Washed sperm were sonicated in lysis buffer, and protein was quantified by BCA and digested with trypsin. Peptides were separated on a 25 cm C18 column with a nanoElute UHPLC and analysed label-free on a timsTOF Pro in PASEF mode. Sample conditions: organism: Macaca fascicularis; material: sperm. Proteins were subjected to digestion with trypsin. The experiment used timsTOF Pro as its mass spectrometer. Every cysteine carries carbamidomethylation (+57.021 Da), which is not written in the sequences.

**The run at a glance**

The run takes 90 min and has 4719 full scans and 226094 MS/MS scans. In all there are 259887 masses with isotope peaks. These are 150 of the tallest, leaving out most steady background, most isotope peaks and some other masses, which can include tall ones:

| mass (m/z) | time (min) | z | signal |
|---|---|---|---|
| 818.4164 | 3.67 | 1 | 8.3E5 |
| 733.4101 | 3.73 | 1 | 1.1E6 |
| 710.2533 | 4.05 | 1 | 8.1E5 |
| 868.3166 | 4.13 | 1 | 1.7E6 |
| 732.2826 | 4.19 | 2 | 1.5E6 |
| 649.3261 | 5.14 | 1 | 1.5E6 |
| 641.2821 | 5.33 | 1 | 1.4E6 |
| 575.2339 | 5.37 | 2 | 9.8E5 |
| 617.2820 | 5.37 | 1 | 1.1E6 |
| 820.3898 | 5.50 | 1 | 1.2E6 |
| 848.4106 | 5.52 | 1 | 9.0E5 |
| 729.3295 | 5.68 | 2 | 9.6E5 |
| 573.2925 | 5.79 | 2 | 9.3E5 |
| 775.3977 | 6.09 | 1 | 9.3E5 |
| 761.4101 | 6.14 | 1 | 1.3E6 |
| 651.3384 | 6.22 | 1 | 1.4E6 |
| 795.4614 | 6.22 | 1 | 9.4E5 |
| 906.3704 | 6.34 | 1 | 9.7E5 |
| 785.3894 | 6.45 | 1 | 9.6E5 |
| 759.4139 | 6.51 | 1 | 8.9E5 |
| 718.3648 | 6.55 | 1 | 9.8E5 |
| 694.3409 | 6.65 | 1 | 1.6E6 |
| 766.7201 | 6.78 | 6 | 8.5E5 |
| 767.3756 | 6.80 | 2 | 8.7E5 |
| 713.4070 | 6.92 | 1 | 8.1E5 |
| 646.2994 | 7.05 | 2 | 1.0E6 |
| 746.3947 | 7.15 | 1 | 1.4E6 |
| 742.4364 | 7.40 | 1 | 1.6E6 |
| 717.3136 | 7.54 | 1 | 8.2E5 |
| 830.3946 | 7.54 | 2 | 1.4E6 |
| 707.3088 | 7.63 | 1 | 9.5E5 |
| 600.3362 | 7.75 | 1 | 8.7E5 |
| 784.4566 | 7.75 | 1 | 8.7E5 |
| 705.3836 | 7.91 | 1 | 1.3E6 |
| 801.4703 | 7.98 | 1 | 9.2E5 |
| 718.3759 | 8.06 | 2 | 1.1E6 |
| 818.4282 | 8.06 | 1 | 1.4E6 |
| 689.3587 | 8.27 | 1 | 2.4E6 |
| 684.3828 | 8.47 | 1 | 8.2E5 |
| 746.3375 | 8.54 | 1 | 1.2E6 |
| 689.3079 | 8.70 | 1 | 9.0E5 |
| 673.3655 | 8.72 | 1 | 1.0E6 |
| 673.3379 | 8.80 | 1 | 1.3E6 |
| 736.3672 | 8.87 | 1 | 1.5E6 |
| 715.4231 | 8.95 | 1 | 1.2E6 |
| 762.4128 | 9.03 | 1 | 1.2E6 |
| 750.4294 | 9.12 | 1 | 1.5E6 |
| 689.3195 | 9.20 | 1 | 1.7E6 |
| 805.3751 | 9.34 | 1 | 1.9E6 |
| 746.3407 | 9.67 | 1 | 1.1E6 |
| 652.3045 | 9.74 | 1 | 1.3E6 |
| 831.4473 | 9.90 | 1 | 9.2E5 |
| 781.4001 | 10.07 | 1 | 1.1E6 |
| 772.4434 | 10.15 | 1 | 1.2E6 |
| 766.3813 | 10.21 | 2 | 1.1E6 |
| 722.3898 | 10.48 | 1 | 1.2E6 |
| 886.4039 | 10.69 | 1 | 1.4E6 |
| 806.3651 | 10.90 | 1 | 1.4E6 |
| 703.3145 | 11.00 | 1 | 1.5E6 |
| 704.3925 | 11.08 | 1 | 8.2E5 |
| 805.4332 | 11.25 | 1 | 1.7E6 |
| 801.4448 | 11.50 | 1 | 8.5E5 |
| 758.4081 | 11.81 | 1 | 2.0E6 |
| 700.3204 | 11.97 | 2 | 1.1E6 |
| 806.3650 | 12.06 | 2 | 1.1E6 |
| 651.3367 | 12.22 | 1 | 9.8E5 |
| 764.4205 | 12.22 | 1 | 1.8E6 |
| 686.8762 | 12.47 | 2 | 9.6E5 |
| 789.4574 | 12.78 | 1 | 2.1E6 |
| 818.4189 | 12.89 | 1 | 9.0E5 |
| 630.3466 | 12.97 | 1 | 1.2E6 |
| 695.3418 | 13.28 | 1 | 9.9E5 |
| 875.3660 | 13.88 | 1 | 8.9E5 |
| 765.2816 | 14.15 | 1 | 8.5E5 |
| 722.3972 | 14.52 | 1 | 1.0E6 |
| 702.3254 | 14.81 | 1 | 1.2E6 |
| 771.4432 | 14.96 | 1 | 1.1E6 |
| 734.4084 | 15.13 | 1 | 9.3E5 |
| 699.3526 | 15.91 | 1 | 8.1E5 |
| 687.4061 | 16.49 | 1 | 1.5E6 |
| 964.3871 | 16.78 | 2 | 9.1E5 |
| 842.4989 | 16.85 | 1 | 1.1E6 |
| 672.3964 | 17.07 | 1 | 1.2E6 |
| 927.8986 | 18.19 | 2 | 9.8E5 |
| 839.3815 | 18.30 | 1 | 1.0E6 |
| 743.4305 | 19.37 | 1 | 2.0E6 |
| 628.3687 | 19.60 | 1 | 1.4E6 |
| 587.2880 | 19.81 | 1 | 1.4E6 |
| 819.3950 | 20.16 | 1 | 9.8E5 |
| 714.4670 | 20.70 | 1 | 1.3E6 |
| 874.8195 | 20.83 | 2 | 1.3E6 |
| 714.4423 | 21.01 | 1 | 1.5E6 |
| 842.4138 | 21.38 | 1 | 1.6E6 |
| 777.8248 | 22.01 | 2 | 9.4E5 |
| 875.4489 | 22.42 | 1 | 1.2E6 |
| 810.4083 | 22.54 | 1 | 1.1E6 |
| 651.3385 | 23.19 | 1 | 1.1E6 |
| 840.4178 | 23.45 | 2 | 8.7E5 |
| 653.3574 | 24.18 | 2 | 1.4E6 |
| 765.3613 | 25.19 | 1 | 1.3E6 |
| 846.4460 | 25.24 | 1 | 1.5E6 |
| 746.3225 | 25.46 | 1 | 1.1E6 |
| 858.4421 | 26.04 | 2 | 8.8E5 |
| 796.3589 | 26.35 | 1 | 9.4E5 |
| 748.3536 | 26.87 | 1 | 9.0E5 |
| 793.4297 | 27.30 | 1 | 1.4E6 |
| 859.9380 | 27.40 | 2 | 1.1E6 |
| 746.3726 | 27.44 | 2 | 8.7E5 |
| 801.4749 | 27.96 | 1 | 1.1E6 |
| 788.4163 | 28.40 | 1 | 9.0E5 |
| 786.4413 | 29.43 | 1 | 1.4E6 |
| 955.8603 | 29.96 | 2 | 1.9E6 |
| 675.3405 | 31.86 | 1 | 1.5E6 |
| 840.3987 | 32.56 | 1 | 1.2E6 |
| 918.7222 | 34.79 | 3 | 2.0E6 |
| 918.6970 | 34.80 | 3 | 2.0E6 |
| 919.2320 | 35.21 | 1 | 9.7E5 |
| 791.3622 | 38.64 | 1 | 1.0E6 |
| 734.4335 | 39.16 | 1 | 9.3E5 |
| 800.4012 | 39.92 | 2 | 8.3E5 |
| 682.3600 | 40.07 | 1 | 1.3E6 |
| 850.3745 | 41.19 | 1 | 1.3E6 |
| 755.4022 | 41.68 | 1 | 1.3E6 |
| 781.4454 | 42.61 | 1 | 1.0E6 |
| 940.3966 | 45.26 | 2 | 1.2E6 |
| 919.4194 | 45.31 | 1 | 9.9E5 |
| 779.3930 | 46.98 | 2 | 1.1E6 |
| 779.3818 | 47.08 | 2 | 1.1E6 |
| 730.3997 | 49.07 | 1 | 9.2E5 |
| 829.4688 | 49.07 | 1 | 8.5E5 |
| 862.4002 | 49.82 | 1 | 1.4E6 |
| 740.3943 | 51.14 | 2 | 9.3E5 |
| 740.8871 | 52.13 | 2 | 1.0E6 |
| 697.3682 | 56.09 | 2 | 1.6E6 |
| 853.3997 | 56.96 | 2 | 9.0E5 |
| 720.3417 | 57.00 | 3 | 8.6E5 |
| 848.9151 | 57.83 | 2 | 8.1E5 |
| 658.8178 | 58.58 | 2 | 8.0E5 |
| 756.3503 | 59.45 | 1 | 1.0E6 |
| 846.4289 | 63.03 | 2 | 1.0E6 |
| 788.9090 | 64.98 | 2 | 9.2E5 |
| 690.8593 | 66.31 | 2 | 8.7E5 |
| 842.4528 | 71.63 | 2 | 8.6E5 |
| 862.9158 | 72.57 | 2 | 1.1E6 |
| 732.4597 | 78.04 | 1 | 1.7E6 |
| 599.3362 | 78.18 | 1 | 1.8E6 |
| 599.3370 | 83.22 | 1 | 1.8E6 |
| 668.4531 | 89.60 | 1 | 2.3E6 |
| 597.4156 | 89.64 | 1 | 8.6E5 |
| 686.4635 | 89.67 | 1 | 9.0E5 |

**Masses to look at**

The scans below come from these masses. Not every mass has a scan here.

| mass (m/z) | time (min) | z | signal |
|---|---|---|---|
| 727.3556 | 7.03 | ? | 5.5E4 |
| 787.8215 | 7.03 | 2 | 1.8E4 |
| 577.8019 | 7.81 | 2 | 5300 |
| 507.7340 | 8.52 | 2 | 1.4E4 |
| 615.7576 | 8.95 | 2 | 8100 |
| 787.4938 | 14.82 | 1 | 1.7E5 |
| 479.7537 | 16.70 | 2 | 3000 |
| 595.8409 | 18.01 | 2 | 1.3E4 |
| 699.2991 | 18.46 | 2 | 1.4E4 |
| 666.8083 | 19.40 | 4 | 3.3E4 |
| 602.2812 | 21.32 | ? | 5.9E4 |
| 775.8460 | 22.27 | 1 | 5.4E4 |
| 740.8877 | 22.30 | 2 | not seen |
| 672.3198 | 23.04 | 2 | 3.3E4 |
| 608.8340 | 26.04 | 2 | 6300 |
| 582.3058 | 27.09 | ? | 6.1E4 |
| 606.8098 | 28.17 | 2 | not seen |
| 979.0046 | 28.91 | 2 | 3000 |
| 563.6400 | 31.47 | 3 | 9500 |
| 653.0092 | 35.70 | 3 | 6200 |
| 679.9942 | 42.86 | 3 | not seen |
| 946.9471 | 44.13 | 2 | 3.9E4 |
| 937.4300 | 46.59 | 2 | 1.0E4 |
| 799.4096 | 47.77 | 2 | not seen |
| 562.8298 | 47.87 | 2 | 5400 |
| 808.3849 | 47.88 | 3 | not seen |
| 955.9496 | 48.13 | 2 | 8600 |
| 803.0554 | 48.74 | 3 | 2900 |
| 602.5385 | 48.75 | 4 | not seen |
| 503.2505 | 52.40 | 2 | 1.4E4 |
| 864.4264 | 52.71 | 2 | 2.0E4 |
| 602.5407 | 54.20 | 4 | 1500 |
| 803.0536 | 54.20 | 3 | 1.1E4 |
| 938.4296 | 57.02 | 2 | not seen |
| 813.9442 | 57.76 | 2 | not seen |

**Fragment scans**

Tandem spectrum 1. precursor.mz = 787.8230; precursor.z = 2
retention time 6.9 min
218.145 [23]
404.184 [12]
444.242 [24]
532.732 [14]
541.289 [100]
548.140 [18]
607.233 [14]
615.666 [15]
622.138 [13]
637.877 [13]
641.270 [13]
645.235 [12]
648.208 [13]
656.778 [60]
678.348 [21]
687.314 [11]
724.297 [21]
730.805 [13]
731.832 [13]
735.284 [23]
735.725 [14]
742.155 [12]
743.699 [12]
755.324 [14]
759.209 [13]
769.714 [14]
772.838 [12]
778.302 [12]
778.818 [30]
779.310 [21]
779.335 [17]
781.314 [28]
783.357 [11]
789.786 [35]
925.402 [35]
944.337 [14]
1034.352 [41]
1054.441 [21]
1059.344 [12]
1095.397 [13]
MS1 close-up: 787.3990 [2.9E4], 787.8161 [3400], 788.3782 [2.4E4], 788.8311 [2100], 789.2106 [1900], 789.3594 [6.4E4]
Best hit: DFSGNESCHPPEAK (confidence 90%)
Explained peaks:
- y(2), 218.145
- y(4), 444.242
- y(5), 541.289
- y(12)(2+), 656.778
- y(6), 678.348
- precursor-H2O(2+), 778.818
- precursor-NH3(2+), 779.310
- y(8), 925.402
- b(9), 1034.352
- y(9), 1054.441

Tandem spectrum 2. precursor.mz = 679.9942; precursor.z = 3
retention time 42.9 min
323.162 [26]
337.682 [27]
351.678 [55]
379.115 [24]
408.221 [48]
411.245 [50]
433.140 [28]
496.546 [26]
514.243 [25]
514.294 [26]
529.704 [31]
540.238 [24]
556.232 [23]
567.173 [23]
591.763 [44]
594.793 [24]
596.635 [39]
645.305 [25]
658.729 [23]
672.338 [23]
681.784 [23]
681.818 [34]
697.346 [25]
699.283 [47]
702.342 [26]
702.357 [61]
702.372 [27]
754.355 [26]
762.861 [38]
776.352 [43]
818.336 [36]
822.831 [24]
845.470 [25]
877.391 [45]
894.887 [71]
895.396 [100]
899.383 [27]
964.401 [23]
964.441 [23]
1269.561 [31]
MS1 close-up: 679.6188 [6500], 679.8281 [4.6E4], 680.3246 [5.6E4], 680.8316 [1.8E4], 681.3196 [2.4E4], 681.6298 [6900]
Best hit: LSNAQGVVSAFSTMM(ox)SVHR (confidence 85%)
Explained peaks:
- y(5)(2+), 323.162
- y(3), 411.245
- y(10)(2+), 591.763
- y(5), 645.305
- y(14)-NH3(2+), 754.355
- y(14)(2+), 762.861
- y(6), 776.352
- y(7), 877.391
- y(8), 964.441
- y(11), 1269.561

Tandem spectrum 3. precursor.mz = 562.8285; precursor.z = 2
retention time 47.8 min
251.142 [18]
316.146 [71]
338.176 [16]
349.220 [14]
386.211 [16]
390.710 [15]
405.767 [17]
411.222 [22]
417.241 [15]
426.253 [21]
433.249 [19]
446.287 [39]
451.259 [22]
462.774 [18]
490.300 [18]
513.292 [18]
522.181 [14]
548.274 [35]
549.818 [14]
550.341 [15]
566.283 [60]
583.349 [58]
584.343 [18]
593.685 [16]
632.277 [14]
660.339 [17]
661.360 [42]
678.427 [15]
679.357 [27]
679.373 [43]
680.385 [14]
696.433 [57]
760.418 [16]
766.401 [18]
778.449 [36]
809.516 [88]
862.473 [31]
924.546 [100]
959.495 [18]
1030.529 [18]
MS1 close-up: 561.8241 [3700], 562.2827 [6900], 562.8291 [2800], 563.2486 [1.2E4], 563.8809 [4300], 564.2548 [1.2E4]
Best hit: SIDILHSIVK (confidence 99%)
Explained peaks:
- b(3), 316.146
- internal LHS, 338.176
- b(4)-H2O, 411.222
- internal ILHS, 451.259
- y(8)(2+), 462.774
- y(5), 583.349
- b(6)-H2O, 661.360
- y(6)-H2O, 678.427
- b(6), 679.373
- y(6), 696.433
- b(7), 766.401
- y(7), 809.516
- y(8), 924.546

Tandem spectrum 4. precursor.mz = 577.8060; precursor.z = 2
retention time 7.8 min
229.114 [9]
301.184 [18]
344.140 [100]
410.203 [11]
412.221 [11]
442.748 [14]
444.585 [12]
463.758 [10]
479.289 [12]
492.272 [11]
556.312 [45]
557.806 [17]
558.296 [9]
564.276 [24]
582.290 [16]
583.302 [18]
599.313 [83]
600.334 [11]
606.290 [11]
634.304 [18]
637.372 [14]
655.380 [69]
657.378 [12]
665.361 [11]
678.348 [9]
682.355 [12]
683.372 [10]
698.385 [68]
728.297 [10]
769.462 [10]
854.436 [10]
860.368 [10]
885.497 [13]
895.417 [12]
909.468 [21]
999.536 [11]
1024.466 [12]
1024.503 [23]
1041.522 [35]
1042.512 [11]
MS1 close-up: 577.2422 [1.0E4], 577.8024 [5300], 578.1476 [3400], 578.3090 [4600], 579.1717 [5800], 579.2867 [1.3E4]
Best hit: unassigned

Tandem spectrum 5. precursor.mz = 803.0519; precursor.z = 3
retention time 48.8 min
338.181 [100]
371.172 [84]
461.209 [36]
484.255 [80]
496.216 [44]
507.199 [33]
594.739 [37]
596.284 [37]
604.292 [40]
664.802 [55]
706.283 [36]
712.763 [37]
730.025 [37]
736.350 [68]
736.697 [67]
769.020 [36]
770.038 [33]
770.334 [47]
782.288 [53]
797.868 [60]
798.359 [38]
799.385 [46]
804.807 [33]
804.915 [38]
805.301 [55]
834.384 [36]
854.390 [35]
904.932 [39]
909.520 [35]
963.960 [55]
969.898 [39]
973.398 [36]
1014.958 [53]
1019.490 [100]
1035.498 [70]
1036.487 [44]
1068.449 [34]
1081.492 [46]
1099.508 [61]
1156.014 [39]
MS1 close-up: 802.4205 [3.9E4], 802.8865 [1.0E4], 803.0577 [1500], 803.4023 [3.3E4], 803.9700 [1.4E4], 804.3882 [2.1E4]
Best hit: PLCIDGNPVLLSHHNVMGDYR (confidence 80%)
Explained peaks:
- y(2), 338.181
- b(3), 371.172
- b(4), 484.255
- y(8)(2+), 496.216
- y(11)(2+), 664.802
- b(7), 770.334
- y(7), 854.390
- y(16)(2+), 904.932
- b(19)(2+), 1035.498

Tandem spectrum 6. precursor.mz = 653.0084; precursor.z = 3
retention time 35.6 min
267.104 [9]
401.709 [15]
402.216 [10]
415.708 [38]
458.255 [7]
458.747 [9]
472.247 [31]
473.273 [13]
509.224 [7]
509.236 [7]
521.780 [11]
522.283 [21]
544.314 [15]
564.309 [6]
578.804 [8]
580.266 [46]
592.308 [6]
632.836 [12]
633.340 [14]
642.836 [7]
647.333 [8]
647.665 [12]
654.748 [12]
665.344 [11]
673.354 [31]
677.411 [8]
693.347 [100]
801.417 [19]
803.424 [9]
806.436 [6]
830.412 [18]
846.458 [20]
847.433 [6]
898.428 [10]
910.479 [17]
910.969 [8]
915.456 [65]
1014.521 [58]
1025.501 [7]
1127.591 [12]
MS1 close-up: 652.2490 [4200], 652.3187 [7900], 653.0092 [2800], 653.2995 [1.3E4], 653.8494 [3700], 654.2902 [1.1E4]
Best hit: HELEALHLVNQEALNAR (confidence 99%)
Explained peaks:
- b(2), 267.104
- b(7)(2+), 415.708
- b(8)(2+), 472.247
- y(4), 473.273
- b(4), 509.236
- b(9)(2+), 521.780
- y(5), 544.314
- y(10)(2+), 564.309
- b(10)(2+), 578.804
- b(5), 580.266
- y(11)(2+), 632.836
- y(11)(2+) isotope, 633.340
- b(11)(2+), 642.836
- precursor-NH3(3+), 647.333
- precursor-NH3(3+) isotope, 647.665
- y(6), 673.354
- b(6), 693.347
- y(7), 801.417
- b(7), 830.412
- b(15)-H2O(2+), 847.433
- y(8)-NH3, 898.428
- y(16)(2+), 910.479
- y(8), 915.456
- y(9), 1014.521
- y(10), 1127.591

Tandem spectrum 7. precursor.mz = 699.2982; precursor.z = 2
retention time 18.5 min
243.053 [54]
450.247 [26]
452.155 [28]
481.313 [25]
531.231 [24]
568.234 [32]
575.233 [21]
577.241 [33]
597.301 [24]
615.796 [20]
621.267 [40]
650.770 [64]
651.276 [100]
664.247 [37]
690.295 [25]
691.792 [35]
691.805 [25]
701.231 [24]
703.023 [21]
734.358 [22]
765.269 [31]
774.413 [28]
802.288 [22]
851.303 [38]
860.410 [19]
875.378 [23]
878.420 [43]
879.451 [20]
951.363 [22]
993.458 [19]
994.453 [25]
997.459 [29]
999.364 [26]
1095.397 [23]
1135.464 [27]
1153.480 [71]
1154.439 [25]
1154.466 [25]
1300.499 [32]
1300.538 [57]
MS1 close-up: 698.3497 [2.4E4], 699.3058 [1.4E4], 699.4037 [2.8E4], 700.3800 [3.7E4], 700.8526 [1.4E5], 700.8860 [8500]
Best hit: PFCDGSHFFQR (confidence 99%)
Explained peaks:
- y(3), 450.247
- y(9)-H2O(2+), 568.234
- y(9)(2+), 577.241
- y(4), 597.301
- y(10)(2+), 650.770
- y(10)(2+) isotope, 651.276
- b(6), 664.247
- precursor-H2O(2+), 690.295
- y(5), 734.358
- y(7)-H2O, 860.410
- y(7), 878.420
- y(8), 993.458
- y(9)-H2O, 1135.464
- y(9), 1153.480
- y(10), 1300.538

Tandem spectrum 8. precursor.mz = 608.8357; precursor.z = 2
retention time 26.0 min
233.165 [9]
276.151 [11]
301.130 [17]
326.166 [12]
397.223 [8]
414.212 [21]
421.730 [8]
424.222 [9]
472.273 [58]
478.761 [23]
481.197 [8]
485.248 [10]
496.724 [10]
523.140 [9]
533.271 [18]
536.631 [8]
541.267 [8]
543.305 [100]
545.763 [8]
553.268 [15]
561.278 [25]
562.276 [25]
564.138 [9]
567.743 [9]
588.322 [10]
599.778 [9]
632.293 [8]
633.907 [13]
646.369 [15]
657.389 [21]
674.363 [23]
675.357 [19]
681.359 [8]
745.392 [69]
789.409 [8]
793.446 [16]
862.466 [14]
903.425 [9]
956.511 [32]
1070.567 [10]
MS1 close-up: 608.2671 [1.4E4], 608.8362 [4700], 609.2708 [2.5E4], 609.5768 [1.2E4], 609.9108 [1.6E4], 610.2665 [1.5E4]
Best hit: FIYHLAPVEK (confidence 99%)
Explained peaks:
- a(2), 233.165
- y(2), 276.151
- internal YH, 301.130
- internal PVE, 326.166
- y(7)(2+), 397.223
- internal IYH, 414.212
- b(7)(2+), 421.730
- b(3), 424.222
- y(4), 472.273
- y(8)(2+), 478.761
- internal YHLA, 485.248
- y(5), 543.305
- b(4), 561.278
- a(5), 646.369
- b(5), 674.363
- b(6), 745.392
- y(7), 793.446
- y(8), 956.511
- b(9), 1070.567

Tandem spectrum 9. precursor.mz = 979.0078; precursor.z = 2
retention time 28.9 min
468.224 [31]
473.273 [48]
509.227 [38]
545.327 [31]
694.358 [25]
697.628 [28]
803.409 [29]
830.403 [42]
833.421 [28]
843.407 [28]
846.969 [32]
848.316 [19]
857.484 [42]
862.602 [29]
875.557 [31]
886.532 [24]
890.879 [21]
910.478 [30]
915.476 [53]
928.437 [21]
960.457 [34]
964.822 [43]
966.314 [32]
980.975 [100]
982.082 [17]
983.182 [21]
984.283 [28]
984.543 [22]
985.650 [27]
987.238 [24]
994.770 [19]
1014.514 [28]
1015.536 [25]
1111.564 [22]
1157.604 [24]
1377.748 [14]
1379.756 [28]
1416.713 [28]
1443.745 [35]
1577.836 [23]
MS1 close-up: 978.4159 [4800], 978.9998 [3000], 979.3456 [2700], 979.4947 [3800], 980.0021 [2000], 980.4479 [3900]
Same neutral mass as scan 6, in a different charge state, but 7 min earlier. Shared peaks include scan 6's b(4), b(7), y(4), y(8), y(9) and y(16)(2+).
Best hit: HELEALHLVNQEALNAR (confidence 90%)
Explained peaks:
- y(4), 473.273
- b(4), 509.227
- b(7), 830.403
- y(16)(2+), 910.478
- y(8), 915.476
- y(9), 1014.514
- y(12), 1377.748
- y(14), 1577.836

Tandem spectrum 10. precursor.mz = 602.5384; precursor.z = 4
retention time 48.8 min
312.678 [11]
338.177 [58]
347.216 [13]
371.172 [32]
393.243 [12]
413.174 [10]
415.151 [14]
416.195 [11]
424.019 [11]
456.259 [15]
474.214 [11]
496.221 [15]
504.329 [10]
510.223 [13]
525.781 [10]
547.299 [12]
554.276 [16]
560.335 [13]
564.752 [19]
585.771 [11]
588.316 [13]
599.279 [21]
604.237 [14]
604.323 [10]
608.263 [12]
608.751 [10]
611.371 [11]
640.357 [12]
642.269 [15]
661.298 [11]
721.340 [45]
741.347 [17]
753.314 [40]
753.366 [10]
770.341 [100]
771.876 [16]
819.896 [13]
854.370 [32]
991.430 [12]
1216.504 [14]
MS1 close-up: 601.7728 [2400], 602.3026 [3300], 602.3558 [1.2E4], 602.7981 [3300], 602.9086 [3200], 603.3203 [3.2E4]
Best hit: PLCIDGNPVLLSHHNVMGDYR (confidence 99%)
Explained peaks:
- y(2), 338.177
- b(3), 371.172
- y(8)(2+), 496.221
- y(4), 510.223
- y(9)(2+), 564.752
- b(5), 599.279
- y(10)(2+), 608.263
- y(12)(2+), 721.340
- b(7)-NH3, 753.314
- b(7), 770.341
- y(7), 854.370
- y(8), 991.430

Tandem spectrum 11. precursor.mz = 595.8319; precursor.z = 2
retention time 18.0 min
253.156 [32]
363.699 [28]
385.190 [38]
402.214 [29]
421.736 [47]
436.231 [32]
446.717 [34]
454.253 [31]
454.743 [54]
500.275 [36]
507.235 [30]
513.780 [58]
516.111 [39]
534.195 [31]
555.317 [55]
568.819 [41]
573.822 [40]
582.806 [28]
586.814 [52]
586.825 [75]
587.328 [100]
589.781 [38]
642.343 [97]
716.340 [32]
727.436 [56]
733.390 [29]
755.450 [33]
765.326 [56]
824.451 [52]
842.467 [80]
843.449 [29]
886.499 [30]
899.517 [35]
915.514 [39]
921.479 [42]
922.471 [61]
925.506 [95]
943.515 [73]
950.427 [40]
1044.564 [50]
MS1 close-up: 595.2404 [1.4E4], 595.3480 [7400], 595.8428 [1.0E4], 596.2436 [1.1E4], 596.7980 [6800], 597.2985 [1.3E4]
Best hit: LRPTSSISTTK (confidence 99%)
Explained peaks:
- b(8)(2+), 421.736
- y(4), 436.231
- b(10)-H2O(2+), 513.780
- b(5), 555.317
- precursor-H2O(2+), 586.825
- precursor-NH3(2+), 587.328
- b(6), 642.343
- a(7), 727.436
- b(7), 755.450
- b(8)-H2O, 824.451
- b(8), 842.467
- a(9), 915.514
- y(9), 921.479
- b(9)-H2O, 925.506
- b(9), 943.515
- b(10), 1044.564

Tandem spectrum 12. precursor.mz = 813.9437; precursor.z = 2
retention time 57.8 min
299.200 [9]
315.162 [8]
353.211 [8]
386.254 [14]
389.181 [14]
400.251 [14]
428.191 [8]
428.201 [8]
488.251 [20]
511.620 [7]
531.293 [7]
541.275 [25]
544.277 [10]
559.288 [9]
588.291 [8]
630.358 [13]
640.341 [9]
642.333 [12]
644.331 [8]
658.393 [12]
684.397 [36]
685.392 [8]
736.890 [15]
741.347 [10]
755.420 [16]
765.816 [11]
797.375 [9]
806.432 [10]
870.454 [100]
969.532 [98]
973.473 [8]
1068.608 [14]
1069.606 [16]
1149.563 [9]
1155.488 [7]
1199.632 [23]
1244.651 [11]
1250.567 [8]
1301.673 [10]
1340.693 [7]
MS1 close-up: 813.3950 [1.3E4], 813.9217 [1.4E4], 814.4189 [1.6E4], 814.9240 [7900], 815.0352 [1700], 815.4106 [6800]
Best hit: GVIGTMVVN(deam)AEGIPIR (confidence 80%)
Explained peaks:
- internal GTMV, 389.181
- a(6), 531.293
- b(6)-H2O, 541.275
- b(6), 559.288
- b(7)-H2O, 640.341
- y(12)-NH3(2+), 642.333
- y(6), 684.397
- y(7), 755.420
- y(8), 870.454
- y(9), 969.532
- y(10), 1068.608
- y(10) isotope, 1069.606
- y(11), 1199.632
- y(13)-NH3, 1340.693

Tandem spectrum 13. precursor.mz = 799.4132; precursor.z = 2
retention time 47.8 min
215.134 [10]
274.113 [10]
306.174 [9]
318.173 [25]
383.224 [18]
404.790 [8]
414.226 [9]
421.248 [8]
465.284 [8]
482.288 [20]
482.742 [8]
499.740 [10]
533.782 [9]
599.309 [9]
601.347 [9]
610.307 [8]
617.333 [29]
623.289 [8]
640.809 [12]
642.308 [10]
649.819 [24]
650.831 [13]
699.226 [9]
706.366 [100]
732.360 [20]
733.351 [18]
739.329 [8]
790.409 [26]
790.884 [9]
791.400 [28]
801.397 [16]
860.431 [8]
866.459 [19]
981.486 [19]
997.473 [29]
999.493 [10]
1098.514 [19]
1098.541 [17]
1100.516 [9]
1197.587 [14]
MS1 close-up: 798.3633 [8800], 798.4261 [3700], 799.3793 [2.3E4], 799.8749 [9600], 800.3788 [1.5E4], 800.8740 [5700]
Best hit: SVLTVTHQDWLNGK (confidence 99%)
Explained peaks:
- y(3), 318.173
- b(4)-H2O, 383.224
- y(4)-NH3, 414.226
- b(5)-H2O, 482.288
- b(9)-NH3(2+), 482.742
- b(6), 601.347
- y(5), 617.333
- y(11)-H2O(2+), 640.809
- y(11)(2+), 649.819
- y(12)(2+), 706.366
- y(6), 732.360
- precursor-H2O(2+), 790.409
- precursor-NH3(2+), 790.884
- y(7), 860.431
- b(8), 866.459
- b(9), 981.486
- y(8), 997.473
- y(9), 1098.514
- y(10), 1197.587

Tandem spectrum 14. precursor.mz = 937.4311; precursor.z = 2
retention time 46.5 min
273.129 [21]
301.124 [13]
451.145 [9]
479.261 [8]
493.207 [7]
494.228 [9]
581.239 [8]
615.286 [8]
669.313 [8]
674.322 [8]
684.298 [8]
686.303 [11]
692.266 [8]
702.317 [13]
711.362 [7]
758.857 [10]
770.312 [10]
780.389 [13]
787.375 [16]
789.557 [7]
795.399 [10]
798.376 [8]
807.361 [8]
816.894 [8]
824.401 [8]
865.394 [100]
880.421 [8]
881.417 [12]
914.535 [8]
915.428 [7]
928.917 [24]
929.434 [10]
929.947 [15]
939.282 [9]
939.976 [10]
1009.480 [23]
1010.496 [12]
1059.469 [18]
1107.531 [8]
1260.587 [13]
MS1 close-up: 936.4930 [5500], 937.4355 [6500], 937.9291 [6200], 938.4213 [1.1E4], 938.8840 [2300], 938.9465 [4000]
Best hit: NWGGSLSLGHPFGATGCR (confidence 90%)
Explained peaks:
- b(2), 301.124
- b(6), 615.286
- a(7), 674.322
- b(7), 702.317
- y(15)(2+), 758.857
- y(16)(2+), 787.375
- b(8)-NH3, 798.376
- y(8), 865.394
- y(17)(2+), 880.421
- precursor-NH3(2+), 928.917
- b(10), 1009.480
- y(10), 1059.469

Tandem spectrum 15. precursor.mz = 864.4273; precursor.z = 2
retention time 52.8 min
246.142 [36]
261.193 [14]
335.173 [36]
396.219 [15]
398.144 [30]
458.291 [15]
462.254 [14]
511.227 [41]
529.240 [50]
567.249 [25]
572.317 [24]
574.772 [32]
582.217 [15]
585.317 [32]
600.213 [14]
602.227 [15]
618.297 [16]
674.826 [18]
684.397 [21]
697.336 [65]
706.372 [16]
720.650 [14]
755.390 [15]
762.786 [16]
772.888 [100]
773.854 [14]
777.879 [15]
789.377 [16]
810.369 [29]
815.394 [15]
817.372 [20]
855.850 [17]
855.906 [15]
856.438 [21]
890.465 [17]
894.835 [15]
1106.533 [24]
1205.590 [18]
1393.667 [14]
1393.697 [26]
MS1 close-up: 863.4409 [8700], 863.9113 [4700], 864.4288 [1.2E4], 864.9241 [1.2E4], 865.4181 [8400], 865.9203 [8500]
Best hit: no reliable match

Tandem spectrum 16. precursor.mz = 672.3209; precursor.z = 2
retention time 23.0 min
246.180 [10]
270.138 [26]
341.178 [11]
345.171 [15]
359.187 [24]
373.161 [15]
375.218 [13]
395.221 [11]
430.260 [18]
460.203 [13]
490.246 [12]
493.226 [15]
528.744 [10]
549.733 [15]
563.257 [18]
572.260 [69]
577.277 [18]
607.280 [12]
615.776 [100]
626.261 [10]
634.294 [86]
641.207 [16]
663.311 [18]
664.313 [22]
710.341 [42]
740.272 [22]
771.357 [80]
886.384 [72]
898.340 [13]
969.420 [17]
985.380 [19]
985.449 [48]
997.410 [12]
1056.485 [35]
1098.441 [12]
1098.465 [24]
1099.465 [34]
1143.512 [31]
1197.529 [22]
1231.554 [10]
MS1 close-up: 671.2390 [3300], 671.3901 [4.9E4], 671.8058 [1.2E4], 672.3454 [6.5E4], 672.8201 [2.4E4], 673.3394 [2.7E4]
Best hit: LSSAVDHGSDEVK (confidence 99%)
Explained peaks:
- y(2), 246.180
- b(3)-H2O, 270.138
- b(4)-H2O, 341.178
- internal SSAV, 345.171
- b(4), 359.187
- y(3), 375.218
- y(4), 490.246
- y(9)(2+), 493.226
- y(10)(2+), 528.744
- b(11)(2+), 549.733
- y(11)-H2O(2+), 563.257
- y(11)(2+), 572.260
- y(5), 577.277
- y(12)(2+), 615.776
- y(6), 634.294
- precursor-H2O(2+), 663.311
- b(7), 710.341
- y(7), 771.357
- y(8), 886.384
- b(10), 969.420
- y(9), 985.449
- y(10), 1056.485
- b(11), 1098.465
- y(11), 1143.512
- b(12), 1197.529

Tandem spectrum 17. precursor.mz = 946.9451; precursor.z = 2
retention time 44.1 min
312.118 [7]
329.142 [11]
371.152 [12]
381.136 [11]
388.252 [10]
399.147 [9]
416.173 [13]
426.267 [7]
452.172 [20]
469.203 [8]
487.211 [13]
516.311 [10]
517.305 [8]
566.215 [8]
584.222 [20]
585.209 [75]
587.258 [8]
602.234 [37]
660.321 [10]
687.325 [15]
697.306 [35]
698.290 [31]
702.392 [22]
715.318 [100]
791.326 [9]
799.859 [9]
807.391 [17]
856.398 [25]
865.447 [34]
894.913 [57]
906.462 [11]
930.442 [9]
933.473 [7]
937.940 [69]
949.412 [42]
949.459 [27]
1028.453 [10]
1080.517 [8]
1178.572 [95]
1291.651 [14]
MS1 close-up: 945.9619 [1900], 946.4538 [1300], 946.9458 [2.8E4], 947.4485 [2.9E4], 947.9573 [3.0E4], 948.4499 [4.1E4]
Best hit: QEASADLPSEYWQIQK (confidence 99%)
Explained peaks:
- b(3)-NH3, 312.118
- b(3), 329.142
- y(3), 388.252
- b(4)-NH3, 399.147
- b(4), 416.173
- b(5)-H2O, 469.203
- b(5), 487.211
- y(4), 516.311
- internal SEYW, 566.215
- b(6)-H2O, 584.222
- b(6)-NH3, 585.209
- b(6), 602.234
- a(7), 687.325
- b(7)-H2O, 697.306
- b(7)-NH3, 698.290
- y(5), 702.392
- b(7), 715.318
- internal PSEYWQ, 791.326
- y(6), 865.447
- precursor-H2O(2+), 937.940
- b(10), 1028.453
- y(9), 1178.572
- y(10), 1291.651

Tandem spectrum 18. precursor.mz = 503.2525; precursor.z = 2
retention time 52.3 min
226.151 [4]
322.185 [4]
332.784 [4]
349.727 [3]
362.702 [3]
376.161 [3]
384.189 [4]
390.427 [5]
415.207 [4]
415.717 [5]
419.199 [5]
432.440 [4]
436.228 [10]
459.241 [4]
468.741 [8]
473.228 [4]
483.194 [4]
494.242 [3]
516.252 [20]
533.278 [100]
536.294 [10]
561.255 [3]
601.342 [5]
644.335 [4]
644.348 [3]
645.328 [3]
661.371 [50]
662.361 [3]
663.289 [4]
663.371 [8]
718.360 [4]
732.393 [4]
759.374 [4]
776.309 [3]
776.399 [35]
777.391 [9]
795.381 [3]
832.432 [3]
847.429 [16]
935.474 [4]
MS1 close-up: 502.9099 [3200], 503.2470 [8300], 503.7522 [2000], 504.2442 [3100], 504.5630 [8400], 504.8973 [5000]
Best hit: ASADKPNFR (confidence 99%)
Explained peaks:
- internal KP, 226.151
- y(2), 322.185
- y(3)-NH3, 419.199
- y(3), 436.228
- b(5), 473.228
- precursor-H2O(2+), 494.242
- y(4)-NH3, 516.252
- y(4), 533.278
- y(5)-NH3, 644.348
- y(5), 661.371
- y(6)-NH3, 759.374
- y(6), 776.399
- y(7), 847.429

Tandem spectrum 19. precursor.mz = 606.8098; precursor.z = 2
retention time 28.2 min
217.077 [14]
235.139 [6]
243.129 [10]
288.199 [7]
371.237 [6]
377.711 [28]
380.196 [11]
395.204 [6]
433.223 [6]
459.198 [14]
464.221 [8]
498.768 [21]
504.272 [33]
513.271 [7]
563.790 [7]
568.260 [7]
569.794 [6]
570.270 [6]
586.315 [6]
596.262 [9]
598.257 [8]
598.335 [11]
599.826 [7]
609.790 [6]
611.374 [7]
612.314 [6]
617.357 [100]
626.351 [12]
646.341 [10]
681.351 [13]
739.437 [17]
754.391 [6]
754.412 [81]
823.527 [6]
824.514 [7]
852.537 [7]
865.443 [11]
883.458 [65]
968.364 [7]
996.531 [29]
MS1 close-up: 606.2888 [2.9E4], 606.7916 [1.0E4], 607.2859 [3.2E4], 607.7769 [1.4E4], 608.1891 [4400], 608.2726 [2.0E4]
Best hit: SELEHLSELR (confidence 99%)
Explained peaks:
- b(2), 217.077
- internal EL, 243.129
- y(2), 288.199
- y(6)(2+), 377.711
- y(7)-H2O(2+), 433.223
- b(4), 459.198
- y(8)(2+), 498.768
- y(4), 504.272
- b(5), 596.262
- y(5), 617.357
- y(6), 754.412
- y(7)-H2O, 865.443
- y(7), 883.458
- y(8), 996.531

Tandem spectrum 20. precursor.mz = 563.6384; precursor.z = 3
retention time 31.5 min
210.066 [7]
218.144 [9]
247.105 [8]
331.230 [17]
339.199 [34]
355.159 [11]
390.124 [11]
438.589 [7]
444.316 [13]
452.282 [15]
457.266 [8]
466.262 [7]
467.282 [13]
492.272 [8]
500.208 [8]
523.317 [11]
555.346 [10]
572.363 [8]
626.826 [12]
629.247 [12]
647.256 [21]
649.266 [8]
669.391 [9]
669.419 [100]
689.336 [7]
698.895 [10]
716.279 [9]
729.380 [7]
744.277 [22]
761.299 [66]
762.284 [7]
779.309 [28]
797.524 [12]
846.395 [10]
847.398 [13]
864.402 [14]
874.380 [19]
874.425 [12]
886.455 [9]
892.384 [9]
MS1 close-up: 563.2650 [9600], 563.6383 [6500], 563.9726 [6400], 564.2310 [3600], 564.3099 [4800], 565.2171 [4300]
Best hit: EYDKENIKPQILAK (confidence 90%)
Explained peaks:
- y(2), 218.144
- y(3), 331.230
- internal PQI, 339.199
- b(3)-H2O, 390.124
- y(4), 444.316
- internal PQIL, 452.282
- internal PQILA, 523.317
- y(5)-NH3, 555.346
- y(5), 572.363
- b(5)-H2O, 647.256
- y(6), 669.419
- y(12)(2+), 698.895
- b(6)-H2O, 761.299
- b(6)-NH3, 762.284
- b(6), 779.309
- y(7), 797.524
- a(7), 864.402
- b(7)-H2O, 874.380
- b(7), 892.384

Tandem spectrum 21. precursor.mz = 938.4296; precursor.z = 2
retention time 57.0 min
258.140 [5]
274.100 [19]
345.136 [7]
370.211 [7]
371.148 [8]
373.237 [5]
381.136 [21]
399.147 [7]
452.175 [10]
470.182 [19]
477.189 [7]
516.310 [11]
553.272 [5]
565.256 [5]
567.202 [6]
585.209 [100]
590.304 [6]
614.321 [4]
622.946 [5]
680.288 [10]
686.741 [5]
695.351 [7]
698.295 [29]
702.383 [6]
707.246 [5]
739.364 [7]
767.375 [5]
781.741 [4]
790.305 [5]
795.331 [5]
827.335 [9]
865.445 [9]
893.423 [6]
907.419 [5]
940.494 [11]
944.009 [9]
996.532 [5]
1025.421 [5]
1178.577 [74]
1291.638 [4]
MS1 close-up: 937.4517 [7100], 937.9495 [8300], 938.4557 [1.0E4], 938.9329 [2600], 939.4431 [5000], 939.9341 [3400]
Relative to scan 17, this peptide measures about 17.03 Da lighter. The peaks in common include that scan's y(4), y(5), y(6), y(9) and y(10). Moved by the same mass: scan 17's b(4) to 399.147, b(5) to 470.182, b(6) to 585.209, b(7) to 698.295.
Best hit: (pyro)-QEASADLPSEYWQIQK (confidence 90%)
Explained peaks:
- y(2)-NH3, 258.140
- internal SAD, 274.100
- internal ASAD, 345.136
- b(4)-H2O, 381.136
- b(4), 399.147
- b(5)-H2O, 452.175
- b(5), 470.182
- y(4), 516.310
- b(6)-H2O, 567.202
- b(6), 585.209
- b(7)-H2O, 680.288
- b(7), 698.295
- y(5), 702.383
- y(12)(2+), 739.364
- b(8), 795.331
- y(6), 865.445
- y(9), 1178.577
- y(10), 1291.638

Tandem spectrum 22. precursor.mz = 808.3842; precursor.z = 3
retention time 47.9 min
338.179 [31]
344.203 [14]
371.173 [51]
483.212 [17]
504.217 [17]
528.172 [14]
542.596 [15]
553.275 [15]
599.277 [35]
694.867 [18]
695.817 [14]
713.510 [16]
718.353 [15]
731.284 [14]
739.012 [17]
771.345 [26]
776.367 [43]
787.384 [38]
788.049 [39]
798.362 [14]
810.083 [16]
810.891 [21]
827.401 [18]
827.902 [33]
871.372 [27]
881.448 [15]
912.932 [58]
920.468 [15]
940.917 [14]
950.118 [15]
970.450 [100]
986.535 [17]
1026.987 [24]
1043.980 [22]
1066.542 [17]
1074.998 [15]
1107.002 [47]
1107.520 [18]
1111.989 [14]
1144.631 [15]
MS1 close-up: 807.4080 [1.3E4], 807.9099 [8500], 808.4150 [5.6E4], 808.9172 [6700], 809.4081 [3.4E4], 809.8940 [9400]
Compared with scan 10, this peptide measures about 16.01 Da heavier. The peaks in common include scan 10's b(3), b(5) and y(2). Moved by the same mass, divided by the ion's charge: scan 10's y(8)(2+) to 504.217.
Best hit: PLCIDGNPVLLSHHNVM(ox)GDYR (confidence 90%)
Explained peaks:
- y(2), 338.179
- b(3), 371.173
- y(8)(2+), 504.217
- b(5), 599.277
- y(14)(2+), 827.401
- y(14)(2+) isotope, 827.902
- y(16)(2+), 912.932
- y(17)(2+), 970.450
- y(18)(2+), 1026.987
- y(19)-CH4SO(2+), 1074.998
- y(19)(2+), 1107.002

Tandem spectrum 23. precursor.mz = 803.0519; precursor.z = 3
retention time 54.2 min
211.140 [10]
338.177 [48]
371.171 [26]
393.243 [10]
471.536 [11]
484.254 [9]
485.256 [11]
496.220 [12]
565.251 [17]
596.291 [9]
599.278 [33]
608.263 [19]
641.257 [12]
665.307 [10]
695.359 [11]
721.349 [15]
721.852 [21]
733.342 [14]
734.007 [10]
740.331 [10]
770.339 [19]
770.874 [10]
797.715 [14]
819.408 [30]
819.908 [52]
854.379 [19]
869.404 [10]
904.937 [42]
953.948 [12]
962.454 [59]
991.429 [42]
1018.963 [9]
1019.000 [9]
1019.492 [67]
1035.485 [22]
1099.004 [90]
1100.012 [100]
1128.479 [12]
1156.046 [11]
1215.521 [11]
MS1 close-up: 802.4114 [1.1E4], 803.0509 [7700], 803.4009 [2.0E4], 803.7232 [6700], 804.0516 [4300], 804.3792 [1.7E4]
Same neutral mass as scan 10, in a different charge state, but 5 min later. The peaks in common include that scan's b(5), b(7), y(2), y(7), y(8), y(8)(2+), y(10)(2+) and y(12)(2+).
Best hit: PLCIDGNPVLLSHHNVMGDYR (confidence 99%)
Explained peaks:
- b(2), 211.140
- y(2), 338.177
- b(3), 371.171
- b(4), 484.254
- y(8)(2+), 496.220
- b(5), 599.278
- y(10)(2+), 608.263
- y(5), 641.257
- y(12)(2+), 721.349
- y(12)(2+) isotope, 721.852
- y(6), 740.331
- b(7), 770.339
- y(13)(2+), 770.874
- y(14)(2+), 819.408
- y(14)(2+) isotope, 819.908
- y(7), 854.379
- y(16)(2+), 904.937
- y(17)-NH3(2+), 953.948
- y(17)(2+), 962.454
- y(8), 991.429
- y(18)(2+), 1019.000
- b(19)(2+), 1035.485
- y(19)(2+), 1099.004
- y(9), 1128.479
- y(10), 1215.521

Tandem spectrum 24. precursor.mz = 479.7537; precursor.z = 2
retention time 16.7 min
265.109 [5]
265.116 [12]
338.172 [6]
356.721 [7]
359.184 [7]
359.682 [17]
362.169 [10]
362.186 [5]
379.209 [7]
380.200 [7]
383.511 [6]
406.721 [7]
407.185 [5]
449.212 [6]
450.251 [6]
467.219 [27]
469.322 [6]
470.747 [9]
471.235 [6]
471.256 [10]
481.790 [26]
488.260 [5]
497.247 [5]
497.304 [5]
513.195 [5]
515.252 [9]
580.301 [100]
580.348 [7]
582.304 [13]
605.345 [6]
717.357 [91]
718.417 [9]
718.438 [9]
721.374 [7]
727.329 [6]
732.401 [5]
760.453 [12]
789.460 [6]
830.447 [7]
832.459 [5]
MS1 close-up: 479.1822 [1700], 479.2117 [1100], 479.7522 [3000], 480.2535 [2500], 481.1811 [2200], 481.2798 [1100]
Best hit: QLHLEYR (confidence 95%)
Explained peaks:
- y(5)(2+), 359.184
- b(3), 379.209
- y(6)-H2O(2+), 406.721
- y(3)-H2O, 449.212
- y(3), 467.219
- precursor-H2O(2+), 470.747
- precursor-NH3(2+), 471.235
- y(4), 580.301
- y(5), 717.357
- y(6), 830.447

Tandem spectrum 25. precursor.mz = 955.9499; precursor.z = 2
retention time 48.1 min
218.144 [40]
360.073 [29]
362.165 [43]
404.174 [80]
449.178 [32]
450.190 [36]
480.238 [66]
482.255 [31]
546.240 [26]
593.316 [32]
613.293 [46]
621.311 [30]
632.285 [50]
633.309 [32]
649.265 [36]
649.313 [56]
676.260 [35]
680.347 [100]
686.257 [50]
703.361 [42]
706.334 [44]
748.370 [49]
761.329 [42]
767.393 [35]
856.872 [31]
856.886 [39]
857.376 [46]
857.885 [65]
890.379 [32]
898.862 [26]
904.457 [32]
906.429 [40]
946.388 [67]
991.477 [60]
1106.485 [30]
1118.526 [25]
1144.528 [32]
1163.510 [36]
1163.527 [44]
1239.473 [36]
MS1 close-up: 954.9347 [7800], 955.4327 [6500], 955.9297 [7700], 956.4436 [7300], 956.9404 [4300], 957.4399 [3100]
Best hit: VVSTDFVGDSHSSIFDAK (confidence 90%)
Explained peaks:
- y(4), 480.238
- y(5), 593.316
- b(6), 649.313
- y(6), 680.347
- b(7), 748.370
- y(7), 767.393
- y(16)(2+), 856.886
- y(8), 904.457
- y(17)(2+), 906.429
- y(9), 991.477
- y(10), 1106.485
- b(11), 1144.528
- y(11), 1163.527

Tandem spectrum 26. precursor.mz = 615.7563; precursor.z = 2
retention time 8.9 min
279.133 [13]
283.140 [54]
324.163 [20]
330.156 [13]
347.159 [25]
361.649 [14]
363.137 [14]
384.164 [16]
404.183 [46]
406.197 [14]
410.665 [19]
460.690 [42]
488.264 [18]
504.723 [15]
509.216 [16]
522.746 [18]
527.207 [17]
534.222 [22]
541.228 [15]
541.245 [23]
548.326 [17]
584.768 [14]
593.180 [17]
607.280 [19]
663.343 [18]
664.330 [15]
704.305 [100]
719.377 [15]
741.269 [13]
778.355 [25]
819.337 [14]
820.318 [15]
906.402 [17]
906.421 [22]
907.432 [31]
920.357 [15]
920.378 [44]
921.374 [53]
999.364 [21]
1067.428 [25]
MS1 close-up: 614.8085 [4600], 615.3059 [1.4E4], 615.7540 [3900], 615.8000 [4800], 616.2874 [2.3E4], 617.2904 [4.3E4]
Best hit: YFTDYHGN(deam)GR (confidence 90%)
Explained peaks:
- a(2), 283.140
- y(3), 347.159
- y(4), 404.183
- y(8)(2+), 460.690
- b(4), 527.207
- y(9)(2+), 534.222
- y(5), 541.245
- y(6), 704.305
- y(7), 819.337
- y(8), 920.378
- b(8), 999.364
- y(9), 1067.428

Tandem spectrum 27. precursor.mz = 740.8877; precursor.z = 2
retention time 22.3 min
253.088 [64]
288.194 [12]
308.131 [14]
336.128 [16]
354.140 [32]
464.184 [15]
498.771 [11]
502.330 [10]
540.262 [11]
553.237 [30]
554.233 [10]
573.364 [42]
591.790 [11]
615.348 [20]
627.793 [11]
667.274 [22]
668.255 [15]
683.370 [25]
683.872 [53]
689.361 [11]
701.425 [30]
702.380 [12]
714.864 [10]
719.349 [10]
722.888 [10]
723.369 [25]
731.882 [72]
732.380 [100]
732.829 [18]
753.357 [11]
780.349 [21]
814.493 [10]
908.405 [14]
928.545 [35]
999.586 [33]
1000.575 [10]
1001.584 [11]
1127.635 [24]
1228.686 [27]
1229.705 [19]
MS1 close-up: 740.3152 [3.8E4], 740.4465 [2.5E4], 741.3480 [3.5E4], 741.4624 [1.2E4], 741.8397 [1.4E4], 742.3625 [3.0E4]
Best hit: DHTQANIQATLIR (confidence 99%)
Explained peaks:
- b(2), 253.088
- y(2), 288.194
- b(3)-H2O, 336.128
- b(3), 354.140
- b(4)-H2O, 464.184
- y(4), 502.330
- b(5), 553.237
- y(5), 573.364
- b(6), 667.274
- y(12)(2+), 683.370
- y(6), 701.425
- precursor-H2O(2+), 731.882
- precursor-NH3(2+), 732.380
- b(7), 780.349
- y(7), 814.493
- b(8), 908.405
- y(8), 928.545
- y(9), 999.586
- y(10), 1127.635
- y(11), 1228.686

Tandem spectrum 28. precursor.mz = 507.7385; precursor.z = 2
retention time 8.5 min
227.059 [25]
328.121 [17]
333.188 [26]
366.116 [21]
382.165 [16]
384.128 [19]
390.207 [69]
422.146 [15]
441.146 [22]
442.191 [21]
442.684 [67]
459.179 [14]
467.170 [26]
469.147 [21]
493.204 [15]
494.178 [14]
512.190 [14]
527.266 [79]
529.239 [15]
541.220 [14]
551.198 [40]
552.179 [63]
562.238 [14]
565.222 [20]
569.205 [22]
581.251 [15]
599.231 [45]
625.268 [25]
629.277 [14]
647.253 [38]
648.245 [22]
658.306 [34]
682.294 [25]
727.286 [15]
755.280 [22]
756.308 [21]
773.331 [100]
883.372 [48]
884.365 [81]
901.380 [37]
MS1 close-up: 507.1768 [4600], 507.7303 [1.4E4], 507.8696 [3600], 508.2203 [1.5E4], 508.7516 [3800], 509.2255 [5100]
Best hit: LQDMHGWK (confidence 99%)
Explained peaks:
- y(2), 333.188
- internal DMH, 384.128
- y(3), 390.207
- y(7)-H2O(2+), 442.191
- y(7)-NH3(2+), 442.684
- y(4), 527.266
- b(5), 625.268
- y(5), 658.306
- b(6), 682.294
- y(6)-NH3, 756.308
- y(6), 773.331
- y(7)-H2O, 883.372
- y(7)-NH3, 884.365
- y(7), 901.380

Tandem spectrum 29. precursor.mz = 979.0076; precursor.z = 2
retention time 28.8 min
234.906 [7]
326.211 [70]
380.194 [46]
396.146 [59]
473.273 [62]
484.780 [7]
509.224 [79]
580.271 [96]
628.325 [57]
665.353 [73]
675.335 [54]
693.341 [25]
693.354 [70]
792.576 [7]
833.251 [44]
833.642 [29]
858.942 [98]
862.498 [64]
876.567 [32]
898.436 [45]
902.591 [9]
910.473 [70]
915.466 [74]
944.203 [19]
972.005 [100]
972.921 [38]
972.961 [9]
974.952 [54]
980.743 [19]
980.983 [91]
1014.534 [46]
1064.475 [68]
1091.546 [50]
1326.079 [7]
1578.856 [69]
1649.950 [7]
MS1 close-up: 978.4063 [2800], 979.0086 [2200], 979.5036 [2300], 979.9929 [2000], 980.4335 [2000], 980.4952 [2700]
Same precursor as scan 9 and at about the same time. Shared peaks include that scan's y(8), y(9) and y(16)(2+).
Best hit: HELEALHLVNQEALNAR (confidence 90%)
Explained peaks:
- b(3), 380.194
- b(5), 580.271
- b(6)-H2O, 675.335
- b(6), 693.354
- y(8)-NH3, 898.436
- y(16)(2+), 910.473
- y(8), 915.466
- y(9), 1014.534

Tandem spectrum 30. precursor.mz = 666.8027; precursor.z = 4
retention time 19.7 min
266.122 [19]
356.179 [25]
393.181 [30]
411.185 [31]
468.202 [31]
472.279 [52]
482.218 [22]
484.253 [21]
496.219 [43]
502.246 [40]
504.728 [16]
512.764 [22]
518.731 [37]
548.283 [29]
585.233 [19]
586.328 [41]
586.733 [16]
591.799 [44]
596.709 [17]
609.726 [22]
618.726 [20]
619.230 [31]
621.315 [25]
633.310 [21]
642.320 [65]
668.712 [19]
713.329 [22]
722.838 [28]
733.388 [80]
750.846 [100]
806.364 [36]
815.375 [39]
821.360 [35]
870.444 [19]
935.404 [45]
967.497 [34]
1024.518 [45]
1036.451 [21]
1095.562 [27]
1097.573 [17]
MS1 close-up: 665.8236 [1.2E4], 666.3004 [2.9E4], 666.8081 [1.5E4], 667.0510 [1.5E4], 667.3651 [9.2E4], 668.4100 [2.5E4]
Best hit: HVHQFGDNTQGCTSAGPHFNPLSR (confidence 99%)
Explained peaks:
- internal HQ, 266.122
- b(3)-H2O, 356.179
- b(7)(2+), 411.185
- b(8)(2+), 468.202
- y(4), 472.279
- y(8)(2+), 484.253
- b(4), 502.246
- y(9)(2+), 512.764
- b(9)(2+), 518.731
- y(10)(2+), 548.283
- y(5), 586.328
- y(11)(2+), 591.799
- y(12)-H2O(2+), 633.310
- y(12)(2+), 642.320
- y(13)-H2O(2+), 713.329
- y(6), 733.388
- y(14)(2+), 750.846
- y(15)-NH3(2+), 806.364
- b(7), 821.360
- y(7), 870.444
- b(8), 935.404
- y(8), 967.497
- y(9), 1024.518
- b(9), 1036.451
- y(10), 1095.562

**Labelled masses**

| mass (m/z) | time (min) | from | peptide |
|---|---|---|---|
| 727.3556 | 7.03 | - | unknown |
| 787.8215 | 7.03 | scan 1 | DFSGNESCHPPEAK |
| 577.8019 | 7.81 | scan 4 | unknown |
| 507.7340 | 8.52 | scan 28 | LQDMHGWK |
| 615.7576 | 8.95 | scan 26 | YFTDYHGN(deam)GR |
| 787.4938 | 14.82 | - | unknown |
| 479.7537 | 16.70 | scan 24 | QLHLEYR |
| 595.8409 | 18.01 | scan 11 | LRPTSSISTTK |
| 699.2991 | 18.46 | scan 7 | PFCDGSHFFQR |
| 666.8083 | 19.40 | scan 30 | HVHQFGDNTQGCTSAGPHFNPLSR |
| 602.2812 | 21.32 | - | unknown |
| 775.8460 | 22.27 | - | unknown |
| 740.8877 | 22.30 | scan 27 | DHTQANIQATLIR |
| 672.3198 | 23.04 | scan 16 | LSSAVDHGSDEVK |
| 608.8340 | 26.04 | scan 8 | FIYHLAPVEK |
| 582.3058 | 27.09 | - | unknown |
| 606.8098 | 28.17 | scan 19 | SELEHLSELR |
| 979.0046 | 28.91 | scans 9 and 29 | HELEALHLVNQEALNAR |
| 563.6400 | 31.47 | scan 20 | EYDKENIKPQILAK |
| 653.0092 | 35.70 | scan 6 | HELEALHLVNQEALNAR |
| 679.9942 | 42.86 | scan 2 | LSNAQGVVSAFSTMM(ox)SVHR |
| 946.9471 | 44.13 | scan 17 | QEASADLPSEYWQIQK |
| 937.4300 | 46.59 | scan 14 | NWGGSLSLGHPFGATGCR |
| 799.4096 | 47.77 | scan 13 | SVLTVTHQDWLNGK |
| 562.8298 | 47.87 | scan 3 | SIDILHSIVK |
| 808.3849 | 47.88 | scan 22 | PLCIDGNPVLLSHHNVM(ox)GDYR |
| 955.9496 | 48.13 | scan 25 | VVSTDFVGDSHSSIFDAK |
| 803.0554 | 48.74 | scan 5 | PLCIDGNPVLLSHHNVMGDYR (uncertain) |
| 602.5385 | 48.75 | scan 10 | PLCIDGNPVLLSHHNVMGDYR |
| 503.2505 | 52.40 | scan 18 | ASADKPNFR |
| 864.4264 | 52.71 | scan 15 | unknown |
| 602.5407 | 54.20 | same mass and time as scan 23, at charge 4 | PLCIDGNPVLLSHHNVMGDYR |
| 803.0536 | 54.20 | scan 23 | PLCIDGNPVLLSHHNVMGDYR |
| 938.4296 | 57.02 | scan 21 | (pyro)-QEASADLPSEYWQIQK |
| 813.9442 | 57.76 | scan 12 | GVIGTMVVN(deam)AEGIPIR (uncertain) |